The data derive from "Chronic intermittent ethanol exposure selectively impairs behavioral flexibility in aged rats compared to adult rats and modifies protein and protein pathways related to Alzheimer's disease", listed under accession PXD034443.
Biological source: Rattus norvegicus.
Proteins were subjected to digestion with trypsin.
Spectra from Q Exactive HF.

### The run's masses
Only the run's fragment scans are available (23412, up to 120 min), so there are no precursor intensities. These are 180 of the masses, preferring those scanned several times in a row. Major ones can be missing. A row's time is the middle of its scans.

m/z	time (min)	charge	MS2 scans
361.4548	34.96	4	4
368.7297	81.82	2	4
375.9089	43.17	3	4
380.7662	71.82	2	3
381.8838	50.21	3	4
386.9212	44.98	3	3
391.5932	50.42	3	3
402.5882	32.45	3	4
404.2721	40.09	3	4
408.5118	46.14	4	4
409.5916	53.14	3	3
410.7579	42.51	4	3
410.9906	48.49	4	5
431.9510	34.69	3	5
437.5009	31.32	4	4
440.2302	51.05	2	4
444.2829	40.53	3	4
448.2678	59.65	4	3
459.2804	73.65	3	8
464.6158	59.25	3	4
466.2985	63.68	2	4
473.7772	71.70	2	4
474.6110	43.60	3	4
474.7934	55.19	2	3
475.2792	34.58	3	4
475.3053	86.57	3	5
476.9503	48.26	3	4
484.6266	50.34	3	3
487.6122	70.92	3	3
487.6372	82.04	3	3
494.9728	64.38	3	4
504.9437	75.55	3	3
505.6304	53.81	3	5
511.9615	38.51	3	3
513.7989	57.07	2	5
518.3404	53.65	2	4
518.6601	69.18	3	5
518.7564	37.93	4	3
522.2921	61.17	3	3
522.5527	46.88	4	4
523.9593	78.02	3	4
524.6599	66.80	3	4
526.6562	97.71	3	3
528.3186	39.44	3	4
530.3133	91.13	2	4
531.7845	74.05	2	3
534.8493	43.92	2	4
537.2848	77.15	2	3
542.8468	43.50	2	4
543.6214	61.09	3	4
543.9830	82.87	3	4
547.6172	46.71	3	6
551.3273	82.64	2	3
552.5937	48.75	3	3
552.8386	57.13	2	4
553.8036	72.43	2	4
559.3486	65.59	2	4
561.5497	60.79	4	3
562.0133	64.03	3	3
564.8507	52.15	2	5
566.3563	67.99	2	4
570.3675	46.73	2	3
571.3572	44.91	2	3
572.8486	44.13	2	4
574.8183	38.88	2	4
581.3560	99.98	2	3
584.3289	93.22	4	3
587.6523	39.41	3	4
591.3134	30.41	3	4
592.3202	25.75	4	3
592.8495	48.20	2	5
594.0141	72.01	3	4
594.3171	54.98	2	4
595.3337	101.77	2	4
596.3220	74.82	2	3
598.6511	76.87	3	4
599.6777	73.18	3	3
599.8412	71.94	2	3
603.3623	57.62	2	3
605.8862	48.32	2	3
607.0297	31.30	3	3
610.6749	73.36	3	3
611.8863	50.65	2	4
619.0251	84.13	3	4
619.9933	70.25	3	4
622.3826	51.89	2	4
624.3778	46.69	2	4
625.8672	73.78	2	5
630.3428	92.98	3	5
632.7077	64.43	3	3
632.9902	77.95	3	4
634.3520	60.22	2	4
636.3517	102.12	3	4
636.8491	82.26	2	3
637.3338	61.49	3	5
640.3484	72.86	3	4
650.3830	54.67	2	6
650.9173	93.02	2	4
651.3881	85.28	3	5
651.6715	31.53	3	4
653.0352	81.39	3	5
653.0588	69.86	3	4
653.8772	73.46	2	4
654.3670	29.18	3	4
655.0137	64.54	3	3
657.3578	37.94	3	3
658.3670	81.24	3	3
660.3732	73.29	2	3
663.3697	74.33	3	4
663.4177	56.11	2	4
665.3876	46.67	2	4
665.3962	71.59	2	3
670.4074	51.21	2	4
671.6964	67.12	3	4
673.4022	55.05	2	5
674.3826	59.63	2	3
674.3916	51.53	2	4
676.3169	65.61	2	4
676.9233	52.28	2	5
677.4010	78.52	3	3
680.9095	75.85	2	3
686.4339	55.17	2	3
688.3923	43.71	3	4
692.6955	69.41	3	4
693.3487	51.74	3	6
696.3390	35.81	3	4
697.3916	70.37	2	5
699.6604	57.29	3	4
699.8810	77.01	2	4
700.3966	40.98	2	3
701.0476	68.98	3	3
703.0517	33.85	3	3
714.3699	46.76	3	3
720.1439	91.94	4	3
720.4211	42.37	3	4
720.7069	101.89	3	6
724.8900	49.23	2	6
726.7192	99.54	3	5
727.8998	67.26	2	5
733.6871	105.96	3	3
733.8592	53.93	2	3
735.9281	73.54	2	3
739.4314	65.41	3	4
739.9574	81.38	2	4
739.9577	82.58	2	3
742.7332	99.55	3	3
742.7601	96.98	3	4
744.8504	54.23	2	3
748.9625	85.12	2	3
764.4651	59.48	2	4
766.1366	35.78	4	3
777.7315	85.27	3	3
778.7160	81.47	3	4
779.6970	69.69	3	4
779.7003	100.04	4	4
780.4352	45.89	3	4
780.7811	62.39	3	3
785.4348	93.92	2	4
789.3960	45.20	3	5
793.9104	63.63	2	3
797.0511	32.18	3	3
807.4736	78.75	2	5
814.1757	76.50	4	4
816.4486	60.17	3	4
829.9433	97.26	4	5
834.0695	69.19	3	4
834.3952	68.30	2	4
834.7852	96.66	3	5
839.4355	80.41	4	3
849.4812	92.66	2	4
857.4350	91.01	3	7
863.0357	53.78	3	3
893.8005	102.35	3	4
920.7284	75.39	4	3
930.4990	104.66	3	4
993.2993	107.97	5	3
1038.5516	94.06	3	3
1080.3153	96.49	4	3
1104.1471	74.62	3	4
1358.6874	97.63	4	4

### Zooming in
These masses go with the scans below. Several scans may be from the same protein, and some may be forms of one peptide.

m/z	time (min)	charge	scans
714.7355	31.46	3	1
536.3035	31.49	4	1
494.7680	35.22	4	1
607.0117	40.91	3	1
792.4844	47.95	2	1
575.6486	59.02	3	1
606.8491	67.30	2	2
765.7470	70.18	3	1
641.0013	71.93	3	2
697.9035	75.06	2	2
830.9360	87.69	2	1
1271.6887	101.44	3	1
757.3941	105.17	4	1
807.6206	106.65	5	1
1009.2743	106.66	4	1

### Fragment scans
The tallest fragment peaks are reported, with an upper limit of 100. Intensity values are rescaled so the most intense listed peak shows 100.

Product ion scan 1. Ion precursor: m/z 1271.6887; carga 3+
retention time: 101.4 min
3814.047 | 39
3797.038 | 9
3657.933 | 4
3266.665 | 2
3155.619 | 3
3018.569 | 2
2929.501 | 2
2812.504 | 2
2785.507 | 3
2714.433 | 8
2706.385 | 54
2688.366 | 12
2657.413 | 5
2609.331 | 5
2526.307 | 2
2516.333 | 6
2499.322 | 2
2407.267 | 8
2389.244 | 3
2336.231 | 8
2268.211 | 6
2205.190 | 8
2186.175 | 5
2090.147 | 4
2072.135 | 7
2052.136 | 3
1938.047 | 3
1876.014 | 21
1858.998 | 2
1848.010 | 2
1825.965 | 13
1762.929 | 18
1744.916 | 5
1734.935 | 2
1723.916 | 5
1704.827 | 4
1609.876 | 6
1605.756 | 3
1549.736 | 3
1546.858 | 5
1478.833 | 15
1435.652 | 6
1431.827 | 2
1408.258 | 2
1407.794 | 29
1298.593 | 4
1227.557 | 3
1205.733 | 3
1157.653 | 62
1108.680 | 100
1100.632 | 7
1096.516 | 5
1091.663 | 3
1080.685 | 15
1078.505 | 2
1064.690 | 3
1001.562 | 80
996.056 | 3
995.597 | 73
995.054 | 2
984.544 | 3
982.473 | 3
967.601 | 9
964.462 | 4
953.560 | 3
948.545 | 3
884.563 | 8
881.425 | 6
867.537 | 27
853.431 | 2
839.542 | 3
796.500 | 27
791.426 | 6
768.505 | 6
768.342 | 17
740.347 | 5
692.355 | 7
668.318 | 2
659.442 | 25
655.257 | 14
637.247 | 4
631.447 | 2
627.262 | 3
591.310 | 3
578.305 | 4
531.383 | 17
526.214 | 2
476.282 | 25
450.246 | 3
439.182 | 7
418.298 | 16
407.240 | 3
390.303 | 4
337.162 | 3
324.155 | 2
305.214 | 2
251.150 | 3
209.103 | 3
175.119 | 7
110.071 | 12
Assigned peaks: 175.12 is y1+ +R | 476.28 is y4+ +STL | 591.31 is y5+ +D | 692.36 is y6+ +T | 791.43 is y7+ +V | 1001.56 is y9+ +PI | 1100.63 is y10+ +V | 1157.65 is y11+ +G | 1407.79 is y13+ +HL | 1478.83 is y14+ +A | 1609.88 is y15+ +M | 1723.92 is y16+ +N | 1938.05 is y18+ +IT | 418.30 is b1+ +[TMTpro]-L | 531.38 is b2+ +I | 659.44 is b3+ +Q | 796.50 is b4+ +H | 867.54 is b5+ +A | 995.60 is b6+ +Q | 1108.68 is b7+ +I | 1205.73 is b8+ +P | 1431.83 is b10+ +PE | 1546.86 is b11+ +D | 1762.93 is b13+ +SE | 1876.01 is b14+ +I | 995.05 is b15++ +I | 2090.15 is b16+ +T | 2812.50 is b23+ | 984.54 is y9-NH3+ | 2688.37 is y25-NH3+ | 2929.50 is y27-NH3+ | 1091.66 is b7-NH3+ | 1744.92 is b13-H2O+ | 1859.00 is b14-NH3+ | 2072.14 is b16-H2O+ | 2186.18 is b17-H2O+ | 2389.24 is b19-NH3+ | 2526.31 is b20-NH3+ | 390.30 is a1+ | 631.45 is a3+ | 768.51 is a4+ | 839.54 is a5+ | 967.60 is a6+ | 1080.69 is a7+ | 1734.94 is a13+ | 1848.01 is a14+ | 209.10 is internal HA | 251.15 is internal HL | 324.16 is internal PPE | 337.16 is internal QHA | 407.24 is internal HLGV | 439.18 is internal PPED | 450.25 is internal IQHA | 526.21 is internal PPEDS | 655.26 is internal PPEDSE | 110.07 is imm(H) | 305.21 is intact tag
First choice: [TMTpro]-LIQHAQIPPEDSEIITNMAHLGVPIVTDSTLR
Estimated confidence: very high
Source protein: Syntaxin-binding protein 1 (Stxbp1, P61765)

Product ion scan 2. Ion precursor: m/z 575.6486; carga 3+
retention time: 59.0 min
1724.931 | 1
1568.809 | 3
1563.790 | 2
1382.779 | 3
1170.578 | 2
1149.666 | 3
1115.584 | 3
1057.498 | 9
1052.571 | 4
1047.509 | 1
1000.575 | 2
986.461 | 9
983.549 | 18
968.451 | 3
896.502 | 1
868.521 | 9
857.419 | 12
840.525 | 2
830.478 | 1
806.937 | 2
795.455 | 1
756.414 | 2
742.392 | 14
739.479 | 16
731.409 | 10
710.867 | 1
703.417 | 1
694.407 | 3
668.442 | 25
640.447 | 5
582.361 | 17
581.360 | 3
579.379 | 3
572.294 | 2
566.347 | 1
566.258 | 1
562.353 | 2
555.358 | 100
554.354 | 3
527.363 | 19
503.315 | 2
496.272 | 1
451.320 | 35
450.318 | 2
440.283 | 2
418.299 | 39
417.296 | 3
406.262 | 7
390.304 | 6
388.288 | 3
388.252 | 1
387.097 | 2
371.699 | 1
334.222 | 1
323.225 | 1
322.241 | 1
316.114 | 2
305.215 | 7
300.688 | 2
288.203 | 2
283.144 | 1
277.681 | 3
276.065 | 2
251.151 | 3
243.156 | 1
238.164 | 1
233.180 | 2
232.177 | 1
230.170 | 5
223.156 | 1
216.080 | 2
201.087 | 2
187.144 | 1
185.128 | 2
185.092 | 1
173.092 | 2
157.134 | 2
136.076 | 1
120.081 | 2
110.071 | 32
Assigned peaks: 451.32 is y1+ +K[TMTpro] | 582.36 is y2+ +M | 742.39 is y3+ +C[Carbamidomethyl] | 371.70 is y3++ | 857.42 is y4+ +D | 986.46 is y5+ +E | 1057.50 is y6+ +A | 1170.58 is y7+ +L | 418.30 is b1+ +[TMTpro]-L | 555.36 is b2+ +H | 668.44 is b3+ +L | 739.48 is b4+ +A | 868.52 is b5+ +E | 983.55 is b6+ +D | 572.29 is b7++ +C[Carbamidomethyl] | 968.45 is y5-H2O+ | 390.30 is a1+ | 527.36 is a2+ | 640.45 is a3+ | 840.53 is a5+ | 1724.93 is parent+ | 157.13 is internal LA-CO | 173.09 is internal AE-CO | 185.13 is internal LA | 201.09 is internal AE | 223.16 is internal HL-CO | 251.15 is internal HL | 276.07 is internal DC[Carbamidomethyl] | 316.11 is internal AED | 110.07 is imm(H) | 305.22 is intact tag
First choice: [TMTpro]-LHLAEDC[Carbamidomethyl]MK[TMTpro]
Estimated confidence: very high
Source protein: Syntaxin-binding protein 1 (Stxbp1, P61765)

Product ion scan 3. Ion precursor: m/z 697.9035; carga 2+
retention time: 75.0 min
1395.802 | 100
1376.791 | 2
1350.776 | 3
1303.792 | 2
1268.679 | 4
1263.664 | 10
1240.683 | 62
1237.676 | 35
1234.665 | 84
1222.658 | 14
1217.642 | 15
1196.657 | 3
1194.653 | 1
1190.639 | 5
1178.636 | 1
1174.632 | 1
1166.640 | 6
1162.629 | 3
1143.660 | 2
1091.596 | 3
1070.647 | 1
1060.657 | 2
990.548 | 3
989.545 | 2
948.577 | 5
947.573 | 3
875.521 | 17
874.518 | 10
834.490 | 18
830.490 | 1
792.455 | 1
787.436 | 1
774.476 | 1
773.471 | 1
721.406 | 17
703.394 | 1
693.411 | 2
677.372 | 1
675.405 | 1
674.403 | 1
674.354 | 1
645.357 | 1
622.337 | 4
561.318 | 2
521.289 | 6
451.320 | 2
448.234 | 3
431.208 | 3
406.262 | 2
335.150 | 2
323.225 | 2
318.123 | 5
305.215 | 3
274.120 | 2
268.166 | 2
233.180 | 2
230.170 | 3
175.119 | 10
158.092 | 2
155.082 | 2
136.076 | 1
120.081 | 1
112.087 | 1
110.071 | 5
Assigned peaks: 175.12 is y1+ +R | 335.15 is y2+ +C[Carbamidomethyl] | 448.23 is y3+ +L | 561.32 is y4+ +I | 674.40 is y5+ +I | 773.47 is y6+ +V | 874.52 is y7+ +T | 989.55 is y8+ +D | 406.26 is b1+ +[TMTpro]-T | 521.29 is b2+ +D | 622.34 is b3+ +T | 721.41 is b4+ +V | 834.49 is b5+ +I | 947.57 is b6+ +I | 1060.66 is b7+ +L | 158.09 is y1-NH3+ | 318.12 is y2-NH3+ | 431.21 is y3-NH3+ | 703.39 is b4-H2O+ | 693.41 is a4+ | 112.09 is imm(R-NH3) | 305.22 is intact tag
First choice: [TMTpro]-TDTVIILC[Carbamidomethyl]R
Estimated confidence: very high
Source protein: Calcyclin-binding protein (Cacybp, Q6AYK6)

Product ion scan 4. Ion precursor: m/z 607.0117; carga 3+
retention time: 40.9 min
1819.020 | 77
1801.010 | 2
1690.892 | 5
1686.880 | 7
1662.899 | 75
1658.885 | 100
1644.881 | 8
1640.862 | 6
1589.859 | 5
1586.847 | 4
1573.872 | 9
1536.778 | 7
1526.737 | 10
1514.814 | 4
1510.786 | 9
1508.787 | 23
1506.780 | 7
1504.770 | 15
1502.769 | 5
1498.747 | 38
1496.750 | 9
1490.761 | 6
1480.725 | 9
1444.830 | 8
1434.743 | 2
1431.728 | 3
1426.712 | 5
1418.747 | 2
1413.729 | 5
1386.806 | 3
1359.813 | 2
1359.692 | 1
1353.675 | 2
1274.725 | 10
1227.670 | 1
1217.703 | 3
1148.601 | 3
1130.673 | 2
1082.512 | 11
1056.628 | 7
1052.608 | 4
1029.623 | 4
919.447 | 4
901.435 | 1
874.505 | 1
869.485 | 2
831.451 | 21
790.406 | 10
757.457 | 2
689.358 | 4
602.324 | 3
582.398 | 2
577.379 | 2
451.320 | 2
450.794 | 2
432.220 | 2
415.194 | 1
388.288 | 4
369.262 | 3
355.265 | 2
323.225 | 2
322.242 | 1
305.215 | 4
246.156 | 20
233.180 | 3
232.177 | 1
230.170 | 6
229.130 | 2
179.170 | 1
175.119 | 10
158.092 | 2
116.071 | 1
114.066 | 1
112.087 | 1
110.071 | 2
Assigned peaks: 175.12 is y1+ +R | 246.16 is y2+ +A | 432.22 is y4+ +GE | 602.32 is y6+ +GI | 689.36 is y7+ +S | 790.41 is y8+ +T | 919.45 is y9+ +E | 1082.51 is y10+ +Y | 369.26 is b1++ +[TMTpro]-K[TMTpro] | 450.79 is b2++ +Y | 1029.62 is b3+ +E | 1130.67 is b4+ +T | 1217.70 is b5+ +S | 1274.73 is b6+ +G | 1444.83 is b8+ +IG | 1573.87 is b9+ +E | 158.09 is y1-NH3+ | 229.13 is y2-NH3+ | 415.19 is y4-NH3+ | 901.44 is y9-H2O+ | 1819.02 is parent+ | 112.09 is imm(R-NH3) | 305.22 is intact tag
First choice: [TMTpro]-K[TMTpro]YETSGIGEAR
Estimated confidence: very high
Source protein: Syntaxin-binding protein 1 (Stxbp1, P61765)

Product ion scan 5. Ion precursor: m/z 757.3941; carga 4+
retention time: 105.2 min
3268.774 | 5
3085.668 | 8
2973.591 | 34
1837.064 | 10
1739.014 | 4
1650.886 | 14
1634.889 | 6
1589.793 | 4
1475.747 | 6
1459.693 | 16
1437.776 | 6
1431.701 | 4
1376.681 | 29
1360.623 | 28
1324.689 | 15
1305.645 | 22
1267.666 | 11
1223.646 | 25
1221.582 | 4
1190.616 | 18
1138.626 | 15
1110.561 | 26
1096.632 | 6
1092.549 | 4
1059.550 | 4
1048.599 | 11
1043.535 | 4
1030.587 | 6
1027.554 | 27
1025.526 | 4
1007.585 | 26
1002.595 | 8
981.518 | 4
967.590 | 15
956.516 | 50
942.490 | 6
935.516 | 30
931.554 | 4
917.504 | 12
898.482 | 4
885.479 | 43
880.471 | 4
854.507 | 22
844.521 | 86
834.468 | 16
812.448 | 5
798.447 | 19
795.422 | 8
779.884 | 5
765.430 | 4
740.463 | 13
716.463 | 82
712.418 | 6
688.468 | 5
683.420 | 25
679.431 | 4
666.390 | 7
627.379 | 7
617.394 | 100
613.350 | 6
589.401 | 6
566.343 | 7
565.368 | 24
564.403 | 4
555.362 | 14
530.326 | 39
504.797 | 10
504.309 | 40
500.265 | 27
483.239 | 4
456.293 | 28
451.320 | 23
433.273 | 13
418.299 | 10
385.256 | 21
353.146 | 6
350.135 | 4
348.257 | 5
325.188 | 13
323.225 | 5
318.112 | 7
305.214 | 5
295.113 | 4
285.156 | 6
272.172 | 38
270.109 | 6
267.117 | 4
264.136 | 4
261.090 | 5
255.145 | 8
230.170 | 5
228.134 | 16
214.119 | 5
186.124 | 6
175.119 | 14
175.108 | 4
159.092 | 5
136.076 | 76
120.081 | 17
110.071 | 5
Assigned peaks: 175.12 is y1+ +R | 272.17 is y2+ +P | 385.26 is y3+ +L | 456.29 is y4+ +A | 555.36 is y5+ +V | 683.42 is y6+ +Q | 798.45 is y7+ +D | 885.48 is y8+ +S | 956.52 is y9+ +A | 1027.55 is y10+ +A | 1190.62 is y11+ +Y | 1305.65 is y12+ +D | 1376.68 is y13+ +A | 1475.75 is y14+ +V | 1589.79 is y15+ +N | 433.27 is b1+ +[TMTpro]-Q | 504.31 is b2+ +A | 617.39 is b3+ +L | 716.46 is b4+ +V | 844.52 is b5+ +Q | 1007.59 is b6+ +Y | 1138.63 is b7+ +M | 1267.67 is b8+ +E | 1324.69 is b9+ +G | 1437.78 is b10+ +L | 1650.89 is b12+ +NV | 255.15 is y2-NH3+ | 666.39 is y6-NH3+ | 589.40 is a3+ | 688.47 is a4+ | 186.12 is internal NV-CO | 214.12 is internal NV | 228.13 is internal VQ | 261.09 is internal ME | 267.12 is internal YM-CO | 285.16 is internal GLN | 295.11 is internal YM | 318.11 is internal MEG | 350.14 is internal ADY | 136.08 is imm(Y) | 305.21 is intact tag
First choice: [TMTpro]-QALVQYMEGLNVADYAASDQVALPR
Estimated confidence: very high
Source protein: Zinc finger CCCH-type containing 7B (Zc3h7b, A0ABK0L6W0)

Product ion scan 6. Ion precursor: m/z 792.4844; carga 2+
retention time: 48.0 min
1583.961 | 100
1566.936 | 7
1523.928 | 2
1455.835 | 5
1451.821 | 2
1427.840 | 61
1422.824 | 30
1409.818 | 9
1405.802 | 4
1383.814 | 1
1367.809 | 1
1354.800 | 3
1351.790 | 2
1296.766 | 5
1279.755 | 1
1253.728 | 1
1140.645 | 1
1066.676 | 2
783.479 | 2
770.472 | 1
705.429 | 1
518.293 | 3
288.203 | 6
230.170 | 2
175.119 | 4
Assigned peaks: 175.12 is y1+ +R | 288.20 is y2+ +L | 518.29 is y4+ +TE | 1066.68 is b4+ | 1296.77 is b6+ +TE | 705.43 is b7++ +L | 783.48 is parent-H2O++ | 1583.96 is parent+
First choice: [TMTpro]-SK[TMTpro]IETELR
Estimated confidence: high
Source protein: Calcyclin-binding protein (Cacybp, Q6AYK6)

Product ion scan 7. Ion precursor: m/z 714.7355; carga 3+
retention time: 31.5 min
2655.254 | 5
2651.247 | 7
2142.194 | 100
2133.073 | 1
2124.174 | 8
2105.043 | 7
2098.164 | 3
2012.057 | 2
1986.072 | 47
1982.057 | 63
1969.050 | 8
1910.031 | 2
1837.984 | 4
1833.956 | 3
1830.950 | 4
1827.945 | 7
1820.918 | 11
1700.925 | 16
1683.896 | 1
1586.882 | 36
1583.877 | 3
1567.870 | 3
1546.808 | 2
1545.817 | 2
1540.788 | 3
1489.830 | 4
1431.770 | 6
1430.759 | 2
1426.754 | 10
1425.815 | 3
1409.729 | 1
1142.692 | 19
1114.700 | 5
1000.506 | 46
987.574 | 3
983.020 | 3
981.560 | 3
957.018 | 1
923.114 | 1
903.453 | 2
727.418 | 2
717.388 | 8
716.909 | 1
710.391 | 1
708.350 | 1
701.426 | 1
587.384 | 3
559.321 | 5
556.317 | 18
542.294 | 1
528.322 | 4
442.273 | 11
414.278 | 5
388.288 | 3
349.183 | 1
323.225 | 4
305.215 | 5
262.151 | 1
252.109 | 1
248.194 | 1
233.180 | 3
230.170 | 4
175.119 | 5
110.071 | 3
Assigned peaks: 175.12 is y1+ +R | 262.15 is y2+ +S | 349.18 is y3+ +S | 559.32 is y5+ +PI | 717.39 is y7+ +GT | 903.45 is y9+ +GE | 1000.51 is y10+ +P | 716.91 is y11++ +K[TMTpro] | 1489.83 is y12+ +G | 1586.88 is y13+ +P | 1700.93 is y14+ +N | 442.27 is b1+ +[TMTpro]-H | 556.32 is b2+ +N | 710.39 is b4+ +PG | 1142.69 is b5+ +K[TMTpro] | 1425.82 is b8+ +PGE | 1583.88 is b10+ +GT | 542.29 is y5-NH3+ | 1683.90 is y14-NH3+ | 414.28 is a1+ | 528.32 is a2+ | 1114.70 is a5+ | 2142.19 is parent+ | 587.38 is internal PGK[TMTpro] | 701.43 is internal NPGK[TMTpro] | 110.07 is imm(H) | 305.22 is intact tag
First choice: [TMTpro]-HNPGK[TMTpro]PGEGTPISSR
Estimated confidence: very high
Source protein: Zinc finger CCCH-type containing 7B (Zc3h7b, A0ABK0L6W0)

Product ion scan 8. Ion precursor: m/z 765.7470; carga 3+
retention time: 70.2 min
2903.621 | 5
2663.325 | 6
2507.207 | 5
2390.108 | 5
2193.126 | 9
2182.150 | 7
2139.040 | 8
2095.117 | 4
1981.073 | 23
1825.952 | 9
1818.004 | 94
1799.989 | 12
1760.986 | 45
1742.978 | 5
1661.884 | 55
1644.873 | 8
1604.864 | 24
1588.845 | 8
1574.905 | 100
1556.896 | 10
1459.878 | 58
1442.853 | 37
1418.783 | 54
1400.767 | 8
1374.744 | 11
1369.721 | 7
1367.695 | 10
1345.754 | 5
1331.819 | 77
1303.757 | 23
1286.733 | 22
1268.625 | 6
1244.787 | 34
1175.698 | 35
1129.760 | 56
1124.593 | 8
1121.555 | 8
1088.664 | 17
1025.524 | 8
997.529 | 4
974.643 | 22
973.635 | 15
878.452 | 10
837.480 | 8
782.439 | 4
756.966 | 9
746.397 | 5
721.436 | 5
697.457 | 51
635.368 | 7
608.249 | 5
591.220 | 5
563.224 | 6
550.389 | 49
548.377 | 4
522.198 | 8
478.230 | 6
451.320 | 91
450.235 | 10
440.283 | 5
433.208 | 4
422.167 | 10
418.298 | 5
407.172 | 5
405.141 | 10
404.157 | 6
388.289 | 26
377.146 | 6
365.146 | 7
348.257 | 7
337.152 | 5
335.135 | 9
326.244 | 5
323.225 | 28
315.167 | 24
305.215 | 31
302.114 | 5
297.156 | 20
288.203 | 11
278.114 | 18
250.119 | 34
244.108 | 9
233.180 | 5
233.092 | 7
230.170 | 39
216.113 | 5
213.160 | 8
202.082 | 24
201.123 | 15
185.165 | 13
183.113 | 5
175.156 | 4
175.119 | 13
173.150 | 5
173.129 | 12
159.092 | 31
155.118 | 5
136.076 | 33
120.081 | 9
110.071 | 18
Assigned peaks: 451.32 is y1+ +K[TMTpro] | 550.39 is y2+ +V | 697.46 is y3+ +F | 1129.76 is y4+ +K[TMTpro] | 1244.79 is y5+ +D | 1331.82 is y6+ +S | 1459.88 is y7+ +Q | 1574.91 is y8+ +D | 1760.99 is y9+ +W | 1818.00 is y10+ +G | 1981.07 is y11+ +Y | 2095.12 is y12+ +N | 2182.15 is y13+ +S | 201.12 is b2+ +IS | 315.17 is b3+ +N | 478.23 is b4+ +Y | 1442.85 is y7-NH3+ | 721.44 is y7-H2O++ | 1556.90 is y8-H2O+ | 1742.98 is y9-H2O+ | 1799.99 is y10-H2O+ | 183.11 is b2-H2O+ | 297.16 is b3-H2O+ | 173.13 is a2+ | 450.24 is a4+ | 202.08 is internal SN | 216.11 is internal GW-CO | 244.11 is internal GW | 250.12 is internal NY-CO | 278.11 is internal NY | 302.11 is internal WD | 335.14 is internal NYG | 365.15 is internal SNY | 407.17 is internal YGW | 422.17 is internal SNYG | 522.20 is internal YGWD | 635.37 is internal SDK[TMTpro] | 782.44 is internal SDK[TMTpro]F | 120.08 is imm(F) | 136.08 is imm(Y) | 159.09 is imm(W) | 305.22 is intact tag
First choice: ISNYGWDQSDK[TMTpro]FVK[TMTpro]
Estimated confidence: very high
Source protein: Calcyclin-binding protein (Cacybp, Q6AYK6)

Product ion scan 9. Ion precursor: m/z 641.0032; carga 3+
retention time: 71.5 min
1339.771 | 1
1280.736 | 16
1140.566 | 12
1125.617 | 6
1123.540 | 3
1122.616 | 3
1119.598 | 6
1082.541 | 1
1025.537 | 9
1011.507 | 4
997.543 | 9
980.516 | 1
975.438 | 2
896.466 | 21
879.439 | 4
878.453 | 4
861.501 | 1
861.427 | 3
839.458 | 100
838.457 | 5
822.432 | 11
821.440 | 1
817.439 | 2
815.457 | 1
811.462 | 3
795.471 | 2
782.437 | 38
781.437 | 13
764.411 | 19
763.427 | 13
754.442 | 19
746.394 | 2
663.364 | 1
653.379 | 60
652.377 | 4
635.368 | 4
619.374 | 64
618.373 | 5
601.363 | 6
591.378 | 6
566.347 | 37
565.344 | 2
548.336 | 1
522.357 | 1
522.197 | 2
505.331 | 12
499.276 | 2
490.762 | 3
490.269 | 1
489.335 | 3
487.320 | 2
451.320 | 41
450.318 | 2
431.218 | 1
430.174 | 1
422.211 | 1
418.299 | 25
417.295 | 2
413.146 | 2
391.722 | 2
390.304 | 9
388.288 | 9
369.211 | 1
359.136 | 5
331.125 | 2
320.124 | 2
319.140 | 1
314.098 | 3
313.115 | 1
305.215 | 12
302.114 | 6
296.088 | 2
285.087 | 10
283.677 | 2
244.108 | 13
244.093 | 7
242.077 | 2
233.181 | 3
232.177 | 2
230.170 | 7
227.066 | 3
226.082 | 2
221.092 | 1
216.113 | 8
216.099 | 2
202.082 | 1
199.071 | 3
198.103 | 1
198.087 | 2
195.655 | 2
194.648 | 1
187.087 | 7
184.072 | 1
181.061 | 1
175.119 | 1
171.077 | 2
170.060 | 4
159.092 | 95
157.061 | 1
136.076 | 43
Assigned peaks: 451.32 is y1+ +K[TMTpro] | 566.35 is y2+ +D | 283.68 is y2++ | 653.38 is y3+ +S | 781.44 is y4+ +Q | 896.47 is y5+ +D | 1082.54 is y6+ +W | 418.30 is b1+ +[TMTpro]-I | 505.33 is b2+ +S | 619.37 is b3+ +N | 782.44 is b4+ +Y | 839.46 is b5+ +G | 1025.54 is b6+ +W | 1140.57 is b7+ +D | 548.34 is y2-H2O+ | 635.37 is y3-H2O+ | 763.43 is y4-H2O+ | 878.45 is y5-H2O+ | 879.44 is y5-NH3+ | 487.32 is b2-H2O+ | 601.36 is b3-H2O+ | 822.43 is b5-NH3+ | 1123.54 is b7-NH3+ | 390.30 is a1+ | 591.38 is a3+ | 754.44 is a4+ | 811.46 is a5+ | 997.54 is a6+ | 184.07 is internal SN-H2O | 198.09 is internal QS-H2O | 202.08 is internal SN | 216.10 is internal QS | 216.11 is internal GW-CO | 221.09 is internal YG | 244.09 is internal DQ | 244.11 is internal GW | 302.11 is internal WD | 313.12 is internal DQS-H2O | 331.13 is internal DQS | 359.14 is internal GWD | 430.17 is internal WDQ | 522.20 is internal YGWD | 136.08 is imm(Y) | 159.09 is imm(W) | 305.22 is intact tag
First choice: [TMTpro]-ISNYGWDQSDK[TMTpro]
Estimated confidence: very high
Source protein: Calcyclin-binding protein (Cacybp, Q6AYK6)

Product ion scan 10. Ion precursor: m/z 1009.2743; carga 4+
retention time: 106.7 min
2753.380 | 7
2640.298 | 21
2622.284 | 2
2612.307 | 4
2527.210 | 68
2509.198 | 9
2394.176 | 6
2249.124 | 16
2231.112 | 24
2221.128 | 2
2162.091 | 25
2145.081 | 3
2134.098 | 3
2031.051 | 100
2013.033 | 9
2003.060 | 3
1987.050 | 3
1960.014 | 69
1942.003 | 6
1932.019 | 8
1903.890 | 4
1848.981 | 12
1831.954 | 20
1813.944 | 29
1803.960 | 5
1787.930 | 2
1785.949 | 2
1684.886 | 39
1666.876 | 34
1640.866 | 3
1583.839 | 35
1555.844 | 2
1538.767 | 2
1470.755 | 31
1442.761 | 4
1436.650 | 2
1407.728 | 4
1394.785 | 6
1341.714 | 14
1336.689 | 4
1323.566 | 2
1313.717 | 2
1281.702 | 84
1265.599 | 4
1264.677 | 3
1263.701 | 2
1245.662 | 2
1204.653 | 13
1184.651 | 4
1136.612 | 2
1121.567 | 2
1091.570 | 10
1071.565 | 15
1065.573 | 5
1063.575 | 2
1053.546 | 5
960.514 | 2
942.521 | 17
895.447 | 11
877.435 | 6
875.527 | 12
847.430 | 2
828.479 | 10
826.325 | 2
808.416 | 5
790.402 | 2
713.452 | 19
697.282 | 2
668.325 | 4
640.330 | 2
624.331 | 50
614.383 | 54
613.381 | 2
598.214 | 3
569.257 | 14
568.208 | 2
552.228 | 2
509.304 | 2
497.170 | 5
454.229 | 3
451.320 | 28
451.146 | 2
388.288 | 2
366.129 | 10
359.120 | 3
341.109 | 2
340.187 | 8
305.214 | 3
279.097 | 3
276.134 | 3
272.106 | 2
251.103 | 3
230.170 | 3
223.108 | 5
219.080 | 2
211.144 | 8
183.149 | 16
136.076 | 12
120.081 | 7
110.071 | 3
Assigned peaks: 451.32 is y1+ +K[TMTpro] | 614.38 is y2+ +Y | 713.45 is y3+ +V | 828.48 is y4+ +D | 942.52 is y5+ +N | 1071.57 is y6+ +E | 1184.65 is y7+ +I | 1281.70 is y8+ +P | 1394.79 is y9+ +L | 1785.95 is y12+ +YDL | 509.30 is b2+ +[TMTpro]-GF | 624.33 is b3+ +D | 808.42 is b5+ +PS | 895.45 is b6+ +S | 1091.57 is b8+ +PV | 1204.65 is b9+ +L | 1341.71 is b10+ +H | 1470.76 is b11+ +E | 1583.84 is b12+ +L | 1684.89 is b13+ +T | 1831.95 is b14+ +F | 1960.01 is b15+ +Q | 2031.05 is b16+ +A | 2162.09 is b17+ +M | 2249.12 is b18+ +S | 2527.21 is b20+ +YD | 2640.30 is b21+ +L | 2753.38 is b22+ +L | 1053.55 is y6-H2O+ | 1263.70 is y8-H2O+ | 1264.68 is y8-NH3+ | 790.40 is b5-H2O+ | 877.44 is b6-H2O+ | 1666.88 is b13-H2O+ | 1813.94 is b14-H2O+ | 1942.00 is b15-H2O+ | 2013.03 is b16-H2O+ | 2145.08 is b17-NH3+ | 2231.11 is b18-H2O+ | 2394.18 is b19-H2O+ | 2509.20 is b20-H2O+ | 2622.28 is b21-H2O+ | 1063.58 is a8+ | 1313.72 is a10+ | 1442.76 is a11+ | 1555.84 is a12+ | 1803.96 is a14+ | 1932.02 is a15+ | 2003.06 is a16+ | 2134.10 is a17+ | 2221.13 is a18+ | 2612.31 is a21+ | 183.15 is internal LP-CO | 211.14 is internal LP | 219.08 is internal MS | 223.11 is internal SY-CO | 251.10 is internal SY | 276.13 is internal FQ | 279.10 is internal YD | 340.19 is internal PIE | 341.11 is internal END-H2O | 359.12 is internal END | 366.13 is internal SYD | 454.23 is internal PIEN | 497.17 is internal MSYD | 569.26 is internal PIEND | 668.33 is internal PIENDV | 110.07 is imm(H) | 120.08 is imm(F) | 136.08 is imm(Y) | 305.21 is intact tag
First choice: [TMTpro]-GFDPSSPVLHELTFQAMSYDLLPIENDVYK[TMTpro]
Estimated confidence: very high
Source protein: Syntaxin-binding protein 1 (Stxbp1, P61765)

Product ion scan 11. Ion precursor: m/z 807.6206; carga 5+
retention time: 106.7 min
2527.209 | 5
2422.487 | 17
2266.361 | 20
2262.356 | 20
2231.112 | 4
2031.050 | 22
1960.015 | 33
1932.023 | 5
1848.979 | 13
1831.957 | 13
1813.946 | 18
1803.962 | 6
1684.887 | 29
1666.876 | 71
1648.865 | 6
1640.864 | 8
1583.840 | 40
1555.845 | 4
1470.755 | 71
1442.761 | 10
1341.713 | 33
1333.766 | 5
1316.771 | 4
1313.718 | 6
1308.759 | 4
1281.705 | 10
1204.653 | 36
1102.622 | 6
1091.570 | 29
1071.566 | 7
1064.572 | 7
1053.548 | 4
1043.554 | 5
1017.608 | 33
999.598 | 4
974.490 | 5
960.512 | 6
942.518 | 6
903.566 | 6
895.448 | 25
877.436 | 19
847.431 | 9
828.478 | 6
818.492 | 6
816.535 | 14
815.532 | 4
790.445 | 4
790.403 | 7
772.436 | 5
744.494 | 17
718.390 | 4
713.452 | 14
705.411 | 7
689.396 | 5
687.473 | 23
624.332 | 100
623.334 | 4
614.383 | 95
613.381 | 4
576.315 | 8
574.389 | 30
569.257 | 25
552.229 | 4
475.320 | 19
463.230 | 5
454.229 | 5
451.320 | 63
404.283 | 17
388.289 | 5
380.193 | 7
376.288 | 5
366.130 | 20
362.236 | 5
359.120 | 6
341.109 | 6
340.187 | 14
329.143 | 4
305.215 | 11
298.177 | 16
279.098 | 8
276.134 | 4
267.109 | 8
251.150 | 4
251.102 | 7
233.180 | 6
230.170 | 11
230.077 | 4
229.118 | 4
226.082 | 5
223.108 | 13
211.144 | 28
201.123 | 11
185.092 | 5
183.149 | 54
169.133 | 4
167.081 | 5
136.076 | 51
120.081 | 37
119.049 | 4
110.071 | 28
Same neutral mass as scan 10, at another charge and at about the same time. Recurring here: that scan's b20+, y1+, y2+, y3+, y4+, y5+, y6+ and y8+.
Assigned peaks: 451.32 is y1+ +K[TMTpro] | 614.38 is y2+ +Y | 713.45 is y3+ +V | 828.48 is y4+ +D | 942.52 is y5+ +N | 1071.57 is y6+ +E | 1281.71 is y8+ +PI | 362.24 is b1+ +[TMTpro]-G | 624.33 is b3+ +FD | 895.45 is b6+ +PSS | 1091.57 is b8+ +PV | 1204.65 is b9+ +L | 1341.71 is b10+ +H | 1470.76 is b11+ +E | 1583.84 is b12+ +L | 1684.89 is b13+ +T | 1831.96 is b14+ +F | 1960.02 is b15+ +Q | 2031.05 is b16+ +A | 2527.21 is b20+ | 1053.55 is y6-H2O+ | 790.40 is b5-H2O+ | 877.44 is b6-H2O+ | 974.49 is b7-H2O+ | 1666.88 is b13-H2O+ | 1813.95 is b14-H2O+ | 2231.11 is b18-H2O+ | 1313.72 is a10+ | 1442.76 is a11+ | 1555.85 is a12+ | 1803.96 is a14+ | 1932.02 is a15+ | 167.08 is internal PS-H2O | 183.15 is internal LP-CO | 185.09 is internal PS | 201.12 is internal DL-CO | 211.14 is internal LP | 223.11 is internal SY-CO | 229.12 is internal DL | 230.08 is internal ND | 251.10 is internal SY | 251.15 is internal LH | 267.11 is internal HE | 276.13 is internal FQ | 279.10 is internal YD | 340.19 is internal PIE | 341.11 is internal END-H2O | 359.12 is internal END | 366.13 is internal SYD | 380.19 is internal LHE | 454.23 is internal PIEN | 569.26 is internal PIEND | 576.32 is internal PVLHE | 689.40 is internal PVLHEL | 110.07 is imm(H) | 120.08 is imm(F) | 136.08 is imm(Y) | 305.22 is intact tag
First choice: [TMTpro]-GFDPSSPVLHELTFQAMSYDLLPIENDVYK[TMTpro]
Estimated confidence: very high
Source protein: Syntaxin-binding protein 1 (Stxbp1, P61765)

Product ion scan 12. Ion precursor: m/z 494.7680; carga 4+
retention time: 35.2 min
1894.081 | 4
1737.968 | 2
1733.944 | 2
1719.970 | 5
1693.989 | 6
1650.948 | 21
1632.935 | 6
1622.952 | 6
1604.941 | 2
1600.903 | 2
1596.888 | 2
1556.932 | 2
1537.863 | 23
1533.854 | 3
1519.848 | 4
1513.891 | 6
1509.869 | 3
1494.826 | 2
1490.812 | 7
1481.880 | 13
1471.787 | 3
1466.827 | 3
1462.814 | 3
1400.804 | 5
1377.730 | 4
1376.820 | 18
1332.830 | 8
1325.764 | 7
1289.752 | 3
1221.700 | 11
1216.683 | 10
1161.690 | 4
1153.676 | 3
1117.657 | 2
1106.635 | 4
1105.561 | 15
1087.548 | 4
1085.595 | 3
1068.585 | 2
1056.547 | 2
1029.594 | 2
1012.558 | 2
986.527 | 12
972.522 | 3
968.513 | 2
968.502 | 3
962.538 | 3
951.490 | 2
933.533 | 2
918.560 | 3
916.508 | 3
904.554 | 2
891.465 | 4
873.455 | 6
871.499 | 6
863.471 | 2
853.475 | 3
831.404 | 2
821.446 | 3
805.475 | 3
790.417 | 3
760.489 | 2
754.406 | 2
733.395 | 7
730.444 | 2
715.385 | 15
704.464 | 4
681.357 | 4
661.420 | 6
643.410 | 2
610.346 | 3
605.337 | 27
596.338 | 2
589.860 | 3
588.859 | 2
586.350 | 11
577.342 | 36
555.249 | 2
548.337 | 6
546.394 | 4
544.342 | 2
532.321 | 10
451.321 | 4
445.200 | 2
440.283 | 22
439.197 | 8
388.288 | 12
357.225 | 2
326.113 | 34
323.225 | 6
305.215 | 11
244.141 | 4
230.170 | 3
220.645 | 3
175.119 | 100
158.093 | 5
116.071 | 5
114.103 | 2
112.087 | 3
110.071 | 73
Assigned peaks: 175.12 is y1+ +R | 326.11 is y2+ +C[Trioxidation] | 439.20 is y3+ +L | 871.50 is y4+ +K[TMTpro] | 986.53 is y5+ +D | 1085.60 is y6+ +V | 605.34 is b2+ +[TMTpro]-HY | 733.40 is b3+ +Q | 790.42 is b4+ +G | 891.47 is b5+ +T | 1105.56 is b7+ +VD | 1537.86 is b8+ +K[TMTpro] | 1650.95 is b9+ +L | 158.09 is y1-NH3+ | 968.51 is y5-H2O+ | 715.39 is b3-H2O+ | 873.46 is b5-H2O+ | 972.52 is b6-H2O+ | 1087.55 is b7-H2O+ | 1519.85 is b8-H2O+ | 1632.94 is b9-H2O+ | 577.34 is a2+ | 863.47 is a5+ | 1509.87 is a8+ | 1622.95 is a9+ | 546.39 is internal K[TMTpro]L | 548.34 is internal DK[TMTpro] | 661.42 is internal DK[TMTpro]L | 760.49 is internal VDK[TMTpro]L | 110.07 is imm(H) | 112.09 is imm(R-NH3) | 305.22 is intact tag
First choice: [TMTpro]-HYQGTVDK[TMTpro]LC[Trioxidation]R
Estimated confidence: high
Source protein: Syntaxin-binding protein 1 (Stxbp1, P61765)

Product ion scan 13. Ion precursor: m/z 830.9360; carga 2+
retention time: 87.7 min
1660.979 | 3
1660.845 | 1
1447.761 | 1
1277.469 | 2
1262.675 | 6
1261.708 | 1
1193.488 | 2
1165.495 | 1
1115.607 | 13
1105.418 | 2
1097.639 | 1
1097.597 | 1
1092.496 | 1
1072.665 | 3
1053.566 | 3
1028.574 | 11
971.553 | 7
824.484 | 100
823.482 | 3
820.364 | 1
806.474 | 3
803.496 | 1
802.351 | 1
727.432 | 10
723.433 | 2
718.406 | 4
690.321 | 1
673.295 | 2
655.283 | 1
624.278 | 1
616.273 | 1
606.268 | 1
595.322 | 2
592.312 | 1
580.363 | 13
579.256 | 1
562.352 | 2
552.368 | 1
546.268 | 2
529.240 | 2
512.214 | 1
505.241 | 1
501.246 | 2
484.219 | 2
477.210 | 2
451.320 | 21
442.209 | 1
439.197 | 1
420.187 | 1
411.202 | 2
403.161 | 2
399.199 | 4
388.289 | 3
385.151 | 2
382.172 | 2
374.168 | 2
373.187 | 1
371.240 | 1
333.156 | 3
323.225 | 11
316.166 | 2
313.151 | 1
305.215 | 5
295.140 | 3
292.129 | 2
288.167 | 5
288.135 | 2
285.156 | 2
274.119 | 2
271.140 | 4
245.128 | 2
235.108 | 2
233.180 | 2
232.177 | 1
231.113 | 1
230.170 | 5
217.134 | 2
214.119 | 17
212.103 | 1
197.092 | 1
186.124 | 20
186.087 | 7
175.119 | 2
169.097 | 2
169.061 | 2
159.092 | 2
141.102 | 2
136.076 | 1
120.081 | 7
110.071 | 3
Assigned peaks: 451.32 is y1+ +K[TMTpro] | 580.36 is y2+ +E | 727.43 is y3+ +F | 824.48 is y4+ +P | 971.55 is y5+ +F | 1028.57 is y6+ +G | 1115.61 is y7+ +S | 1262.68 is y8+ +F | 1447.76 is y10+ +GQ | 214.12 is b2+ +NV | 271.14 is b3+ +G | 399.20 is b4+ +Q | 546.27 is b5+ +F | 690.32 is b7+ +SG | 562.35 is y2-H2O+ | 806.47 is y4-H2O+ | 1097.60 is y7-H2O+ | 197.09 is b2-NH3+ | 382.17 is b4-NH3+ | 529.24 is b5-NH3+ | 616.27 is b6-NH3+ | 673.30 is b7-NH3+ | 820.36 is b8-NH3+ | 186.12 is a2+ | 186.09 is internal GQ | 217.13 is internal FP-CO | 235.11 is internal FS | 245.13 is internal FP | 274.12 is internal FSG-H2O | 285.16 is internal VGQ | 292.13 is internal FSG | 333.16 is internal GQF | 420.19 is internal GQFS | 439.20 is internal FSGF | 120.08 is imm(F) | 305.22 is intact tag
First choice: NVGQFSGFPFEK[TMTpro]
Estimated confidence: very high
Source protein: Protein DEK (Dek, Q6AXS3)

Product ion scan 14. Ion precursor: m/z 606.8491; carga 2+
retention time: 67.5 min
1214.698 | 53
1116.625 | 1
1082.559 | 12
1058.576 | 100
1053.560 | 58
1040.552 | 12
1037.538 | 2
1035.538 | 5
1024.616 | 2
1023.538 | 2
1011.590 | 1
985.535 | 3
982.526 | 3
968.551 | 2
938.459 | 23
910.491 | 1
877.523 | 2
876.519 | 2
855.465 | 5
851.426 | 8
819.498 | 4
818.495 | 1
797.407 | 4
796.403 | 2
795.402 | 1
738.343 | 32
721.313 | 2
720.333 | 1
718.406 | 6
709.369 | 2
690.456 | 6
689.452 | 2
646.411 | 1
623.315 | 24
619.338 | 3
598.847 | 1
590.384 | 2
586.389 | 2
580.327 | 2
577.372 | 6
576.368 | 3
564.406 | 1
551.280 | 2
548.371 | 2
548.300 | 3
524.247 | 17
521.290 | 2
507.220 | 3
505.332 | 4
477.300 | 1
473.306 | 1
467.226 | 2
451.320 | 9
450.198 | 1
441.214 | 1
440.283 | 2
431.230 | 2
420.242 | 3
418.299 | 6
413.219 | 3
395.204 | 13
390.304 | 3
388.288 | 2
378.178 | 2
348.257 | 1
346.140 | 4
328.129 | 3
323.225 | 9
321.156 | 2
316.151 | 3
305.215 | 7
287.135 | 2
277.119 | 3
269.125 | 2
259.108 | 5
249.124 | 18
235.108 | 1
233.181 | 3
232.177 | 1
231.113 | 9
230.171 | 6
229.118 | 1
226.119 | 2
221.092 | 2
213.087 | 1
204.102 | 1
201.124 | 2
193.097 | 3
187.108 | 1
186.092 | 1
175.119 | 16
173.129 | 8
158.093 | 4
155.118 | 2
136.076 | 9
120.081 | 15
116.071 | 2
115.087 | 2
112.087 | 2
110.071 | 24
Assigned peaks: 175.12 is y1+ +R | 395.20 is y3+ +GY | 524.25 is y4+ +E | 795.40 is y7+ +SAL | 418.30 is b1+ +[TMTpro]-I | 505.33 is b2+ +S | 576.37 is b3+ +A | 689.45 is b4+ +L | 818.50 is b5+ +E | 158.09 is y1-NH3+ | 321.16 is y2-NH3+ | 378.18 is y3-NH3+ | 507.22 is y4-NH3+ | 390.30 is a1+ | 548.37 is a3+ | 112.09 is imm(R-NH3) | 136.08 is imm(Y) | 305.22 is intact tag
First choice: [TMTpro]-ISALEGYR
Estimated confidence: high
Source protein: Asparagine--tRNA ligase, cytoplasmic (Nars1, F1LPV0)

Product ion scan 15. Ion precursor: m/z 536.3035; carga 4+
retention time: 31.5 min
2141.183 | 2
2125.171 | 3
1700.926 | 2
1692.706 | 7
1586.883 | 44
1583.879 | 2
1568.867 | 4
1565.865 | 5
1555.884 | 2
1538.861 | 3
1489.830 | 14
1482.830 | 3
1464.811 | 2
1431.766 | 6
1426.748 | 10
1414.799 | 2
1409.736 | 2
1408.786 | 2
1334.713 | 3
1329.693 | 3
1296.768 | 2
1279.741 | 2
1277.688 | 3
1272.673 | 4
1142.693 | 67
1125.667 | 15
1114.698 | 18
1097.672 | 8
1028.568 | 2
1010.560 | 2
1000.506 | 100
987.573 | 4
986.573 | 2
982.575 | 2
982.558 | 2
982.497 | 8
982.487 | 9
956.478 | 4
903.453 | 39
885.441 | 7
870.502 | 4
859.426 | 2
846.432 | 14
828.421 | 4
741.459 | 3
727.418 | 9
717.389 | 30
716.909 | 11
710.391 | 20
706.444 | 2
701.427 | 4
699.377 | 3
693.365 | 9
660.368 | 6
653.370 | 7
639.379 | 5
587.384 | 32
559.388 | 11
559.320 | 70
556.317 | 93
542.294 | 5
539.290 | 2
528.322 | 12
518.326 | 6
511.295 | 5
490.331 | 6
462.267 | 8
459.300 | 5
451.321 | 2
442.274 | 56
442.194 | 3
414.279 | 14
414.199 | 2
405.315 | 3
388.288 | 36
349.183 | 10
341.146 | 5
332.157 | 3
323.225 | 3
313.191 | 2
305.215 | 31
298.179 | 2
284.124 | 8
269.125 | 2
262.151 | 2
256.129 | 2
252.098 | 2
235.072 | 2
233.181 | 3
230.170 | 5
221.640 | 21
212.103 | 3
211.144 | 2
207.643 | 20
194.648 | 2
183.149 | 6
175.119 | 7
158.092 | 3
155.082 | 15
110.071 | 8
Same neutral mass as scan 7, at another charge and at about the same time. Shared peaks include that scan's y5+, y7+, y9+, y10+, y11++, y12+, y13+ and y14+.
Assigned peaks: 175.12 is y1+ +R | 262.15 is y2+ +S | 349.18 is y3+ +S | 462.27 is y4+ +I | 559.32 is y5+ +P | 660.37 is y6+ +T | 717.39 is y7+ +G | 846.43 is y8+ +E | 903.45 is y9+ +G | 1000.51 is y10+ +P | 716.91 is y11++ +K[TMTpro] | 1489.83 is y12+ +G | 1586.88 is y13+ +P | 1700.93 is y14+ +N | 442.27 is b1+ +[TMTpro]-H | 221.64 is b1++ | 556.32 is b2+ +N | 653.37 is b3+ +P | 710.39 is b4+ +G | 1142.69 is b5+ +K[TMTpro] | 1296.77 is b7+ +PG | 1482.83 is b9+ +EG | 1583.88 is b10+ +T | 158.09 is y1-NH3+ | 332.16 is y3-NH3+ | 542.29 is y5-NH3+ | 699.38 is y7-H2O+ | 828.42 is y8-H2O+ | 885.44 is y9-H2O+ | 982.50 is y10-H2O+ | 1414.80 is y11-H2O+ | 1568.87 is y13-H2O+ | 539.29 is b2-NH3+ | 693.37 is b4-NH3+ | 1125.67 is b5-NH3+ | 1279.74 is b7-NH3+ | 1408.79 is b8-NH3+ | 1464.81 is b9-H2O+ | 1565.87 is b10-H2O+ | 414.28 is a1+ | 528.32 is a2+ | 1114.70 is a5+ | 1555.88 is a10+ | 155.08 is internal PG | 183.15 is internal PI-CO | 211.14 is internal PI | 212.10 is internal NP | 256.13 is internal GTP | 269.13 is internal NPG | 284.12 is internal PGE | 298.18 is internal PIS | 341.15 is internal PGEG | 442.19 is internal PGEGT | 490.33 is internal GK[TMTpro] | 587.38 is internal PGK[TMTpro] | 701.43 is internal NPGK[TMTpro] | 741.46 is internal PGK[TMTpro]PG | 870.50 is internal PGK[TMTpro]PGE | 110.07 is imm(H) | 305.22 is intact tag
First choice: [TMTpro]-HNPGK[TMTpro]PGEGTPISSR
Estimated confidence: very high
Source protein: Zinc finger CCCH-type containing 7B (Zc3h7b, A0ABK0L6W0)

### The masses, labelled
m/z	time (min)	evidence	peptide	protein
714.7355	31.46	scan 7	[TMTpro]-HNPGK[TMTpro]PGEGTPISSR	Zc3h7b
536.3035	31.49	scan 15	[TMTpro]-HNPGK[TMTpro]PGEGTPISSR	Zc3h7b
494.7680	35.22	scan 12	[TMTpro]-HYQGTVDK[TMTpro]LC[Trioxidation]R	Stxbp1
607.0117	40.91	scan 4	[TMTpro]-K[TMTpro]YETSGIGEAR	Stxbp1
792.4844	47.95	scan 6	[TMTpro]-SK[TMTpro]IETELR	Cacybp
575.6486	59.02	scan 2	[TMTpro]-LHLAEDC[Carbamidomethyl]MK[TMTpro]	Stxbp1
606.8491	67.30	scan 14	[TMTpro]-ISALEGYR	Nars1
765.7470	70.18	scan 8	ISNYGWDQSDK[TMTpro]FVK[TMTpro]	Cacybp
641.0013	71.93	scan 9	[TMTpro]-ISNYGWDQSDK[TMTpro]	Cacybp
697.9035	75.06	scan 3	[TMTpro]-TDTVIILC[Carbamidomethyl]R	Cacybp
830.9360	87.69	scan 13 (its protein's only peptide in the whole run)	NVGQFSGFPFEK[TMTpro]	Dek (rests on one peptide)
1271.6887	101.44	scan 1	[TMTpro]-LIQHAQIPPEDSEIITNMAHLGVPIVTDSTLR	Stxbp1
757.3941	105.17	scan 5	[TMTpro]-QALVQYMEGLNVADYAASDQVALPR	Zc3h7b
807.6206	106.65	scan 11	[TMTpro]-GFDPSSPVLHELTFQAMSYDLLPIENDVYK[TMTpro]	Stxbp1
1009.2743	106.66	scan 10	[TMTpro]-GFDPSSPVLHELTFQAMSYDLLPIENDVYK[TMTpro]	Stxbp1

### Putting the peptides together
- Scans 1, 2, 4, 10, 11 and 12: 5 peptides of Syntaxin-binding protein 1 (Stxbp1, P61765). These scans cover residues 236-275, 348-367 and 426-457 of its 594 residues.
- Scans 3, 6, 8 and 9: 4 peptides of Calcyclin-binding protein (Cacybp, Q6AYK6). These scans cover residues 36-43, 76-89 and 148-156 of its 229 residues.
- Scans 5, 7 and 15: 2 peptides of Zinc finger CCCH-type containing 7B (Zc3h7b, A0ABK0L6W0). These scans cover residues 64-88 and 820-834 of its 992 residues.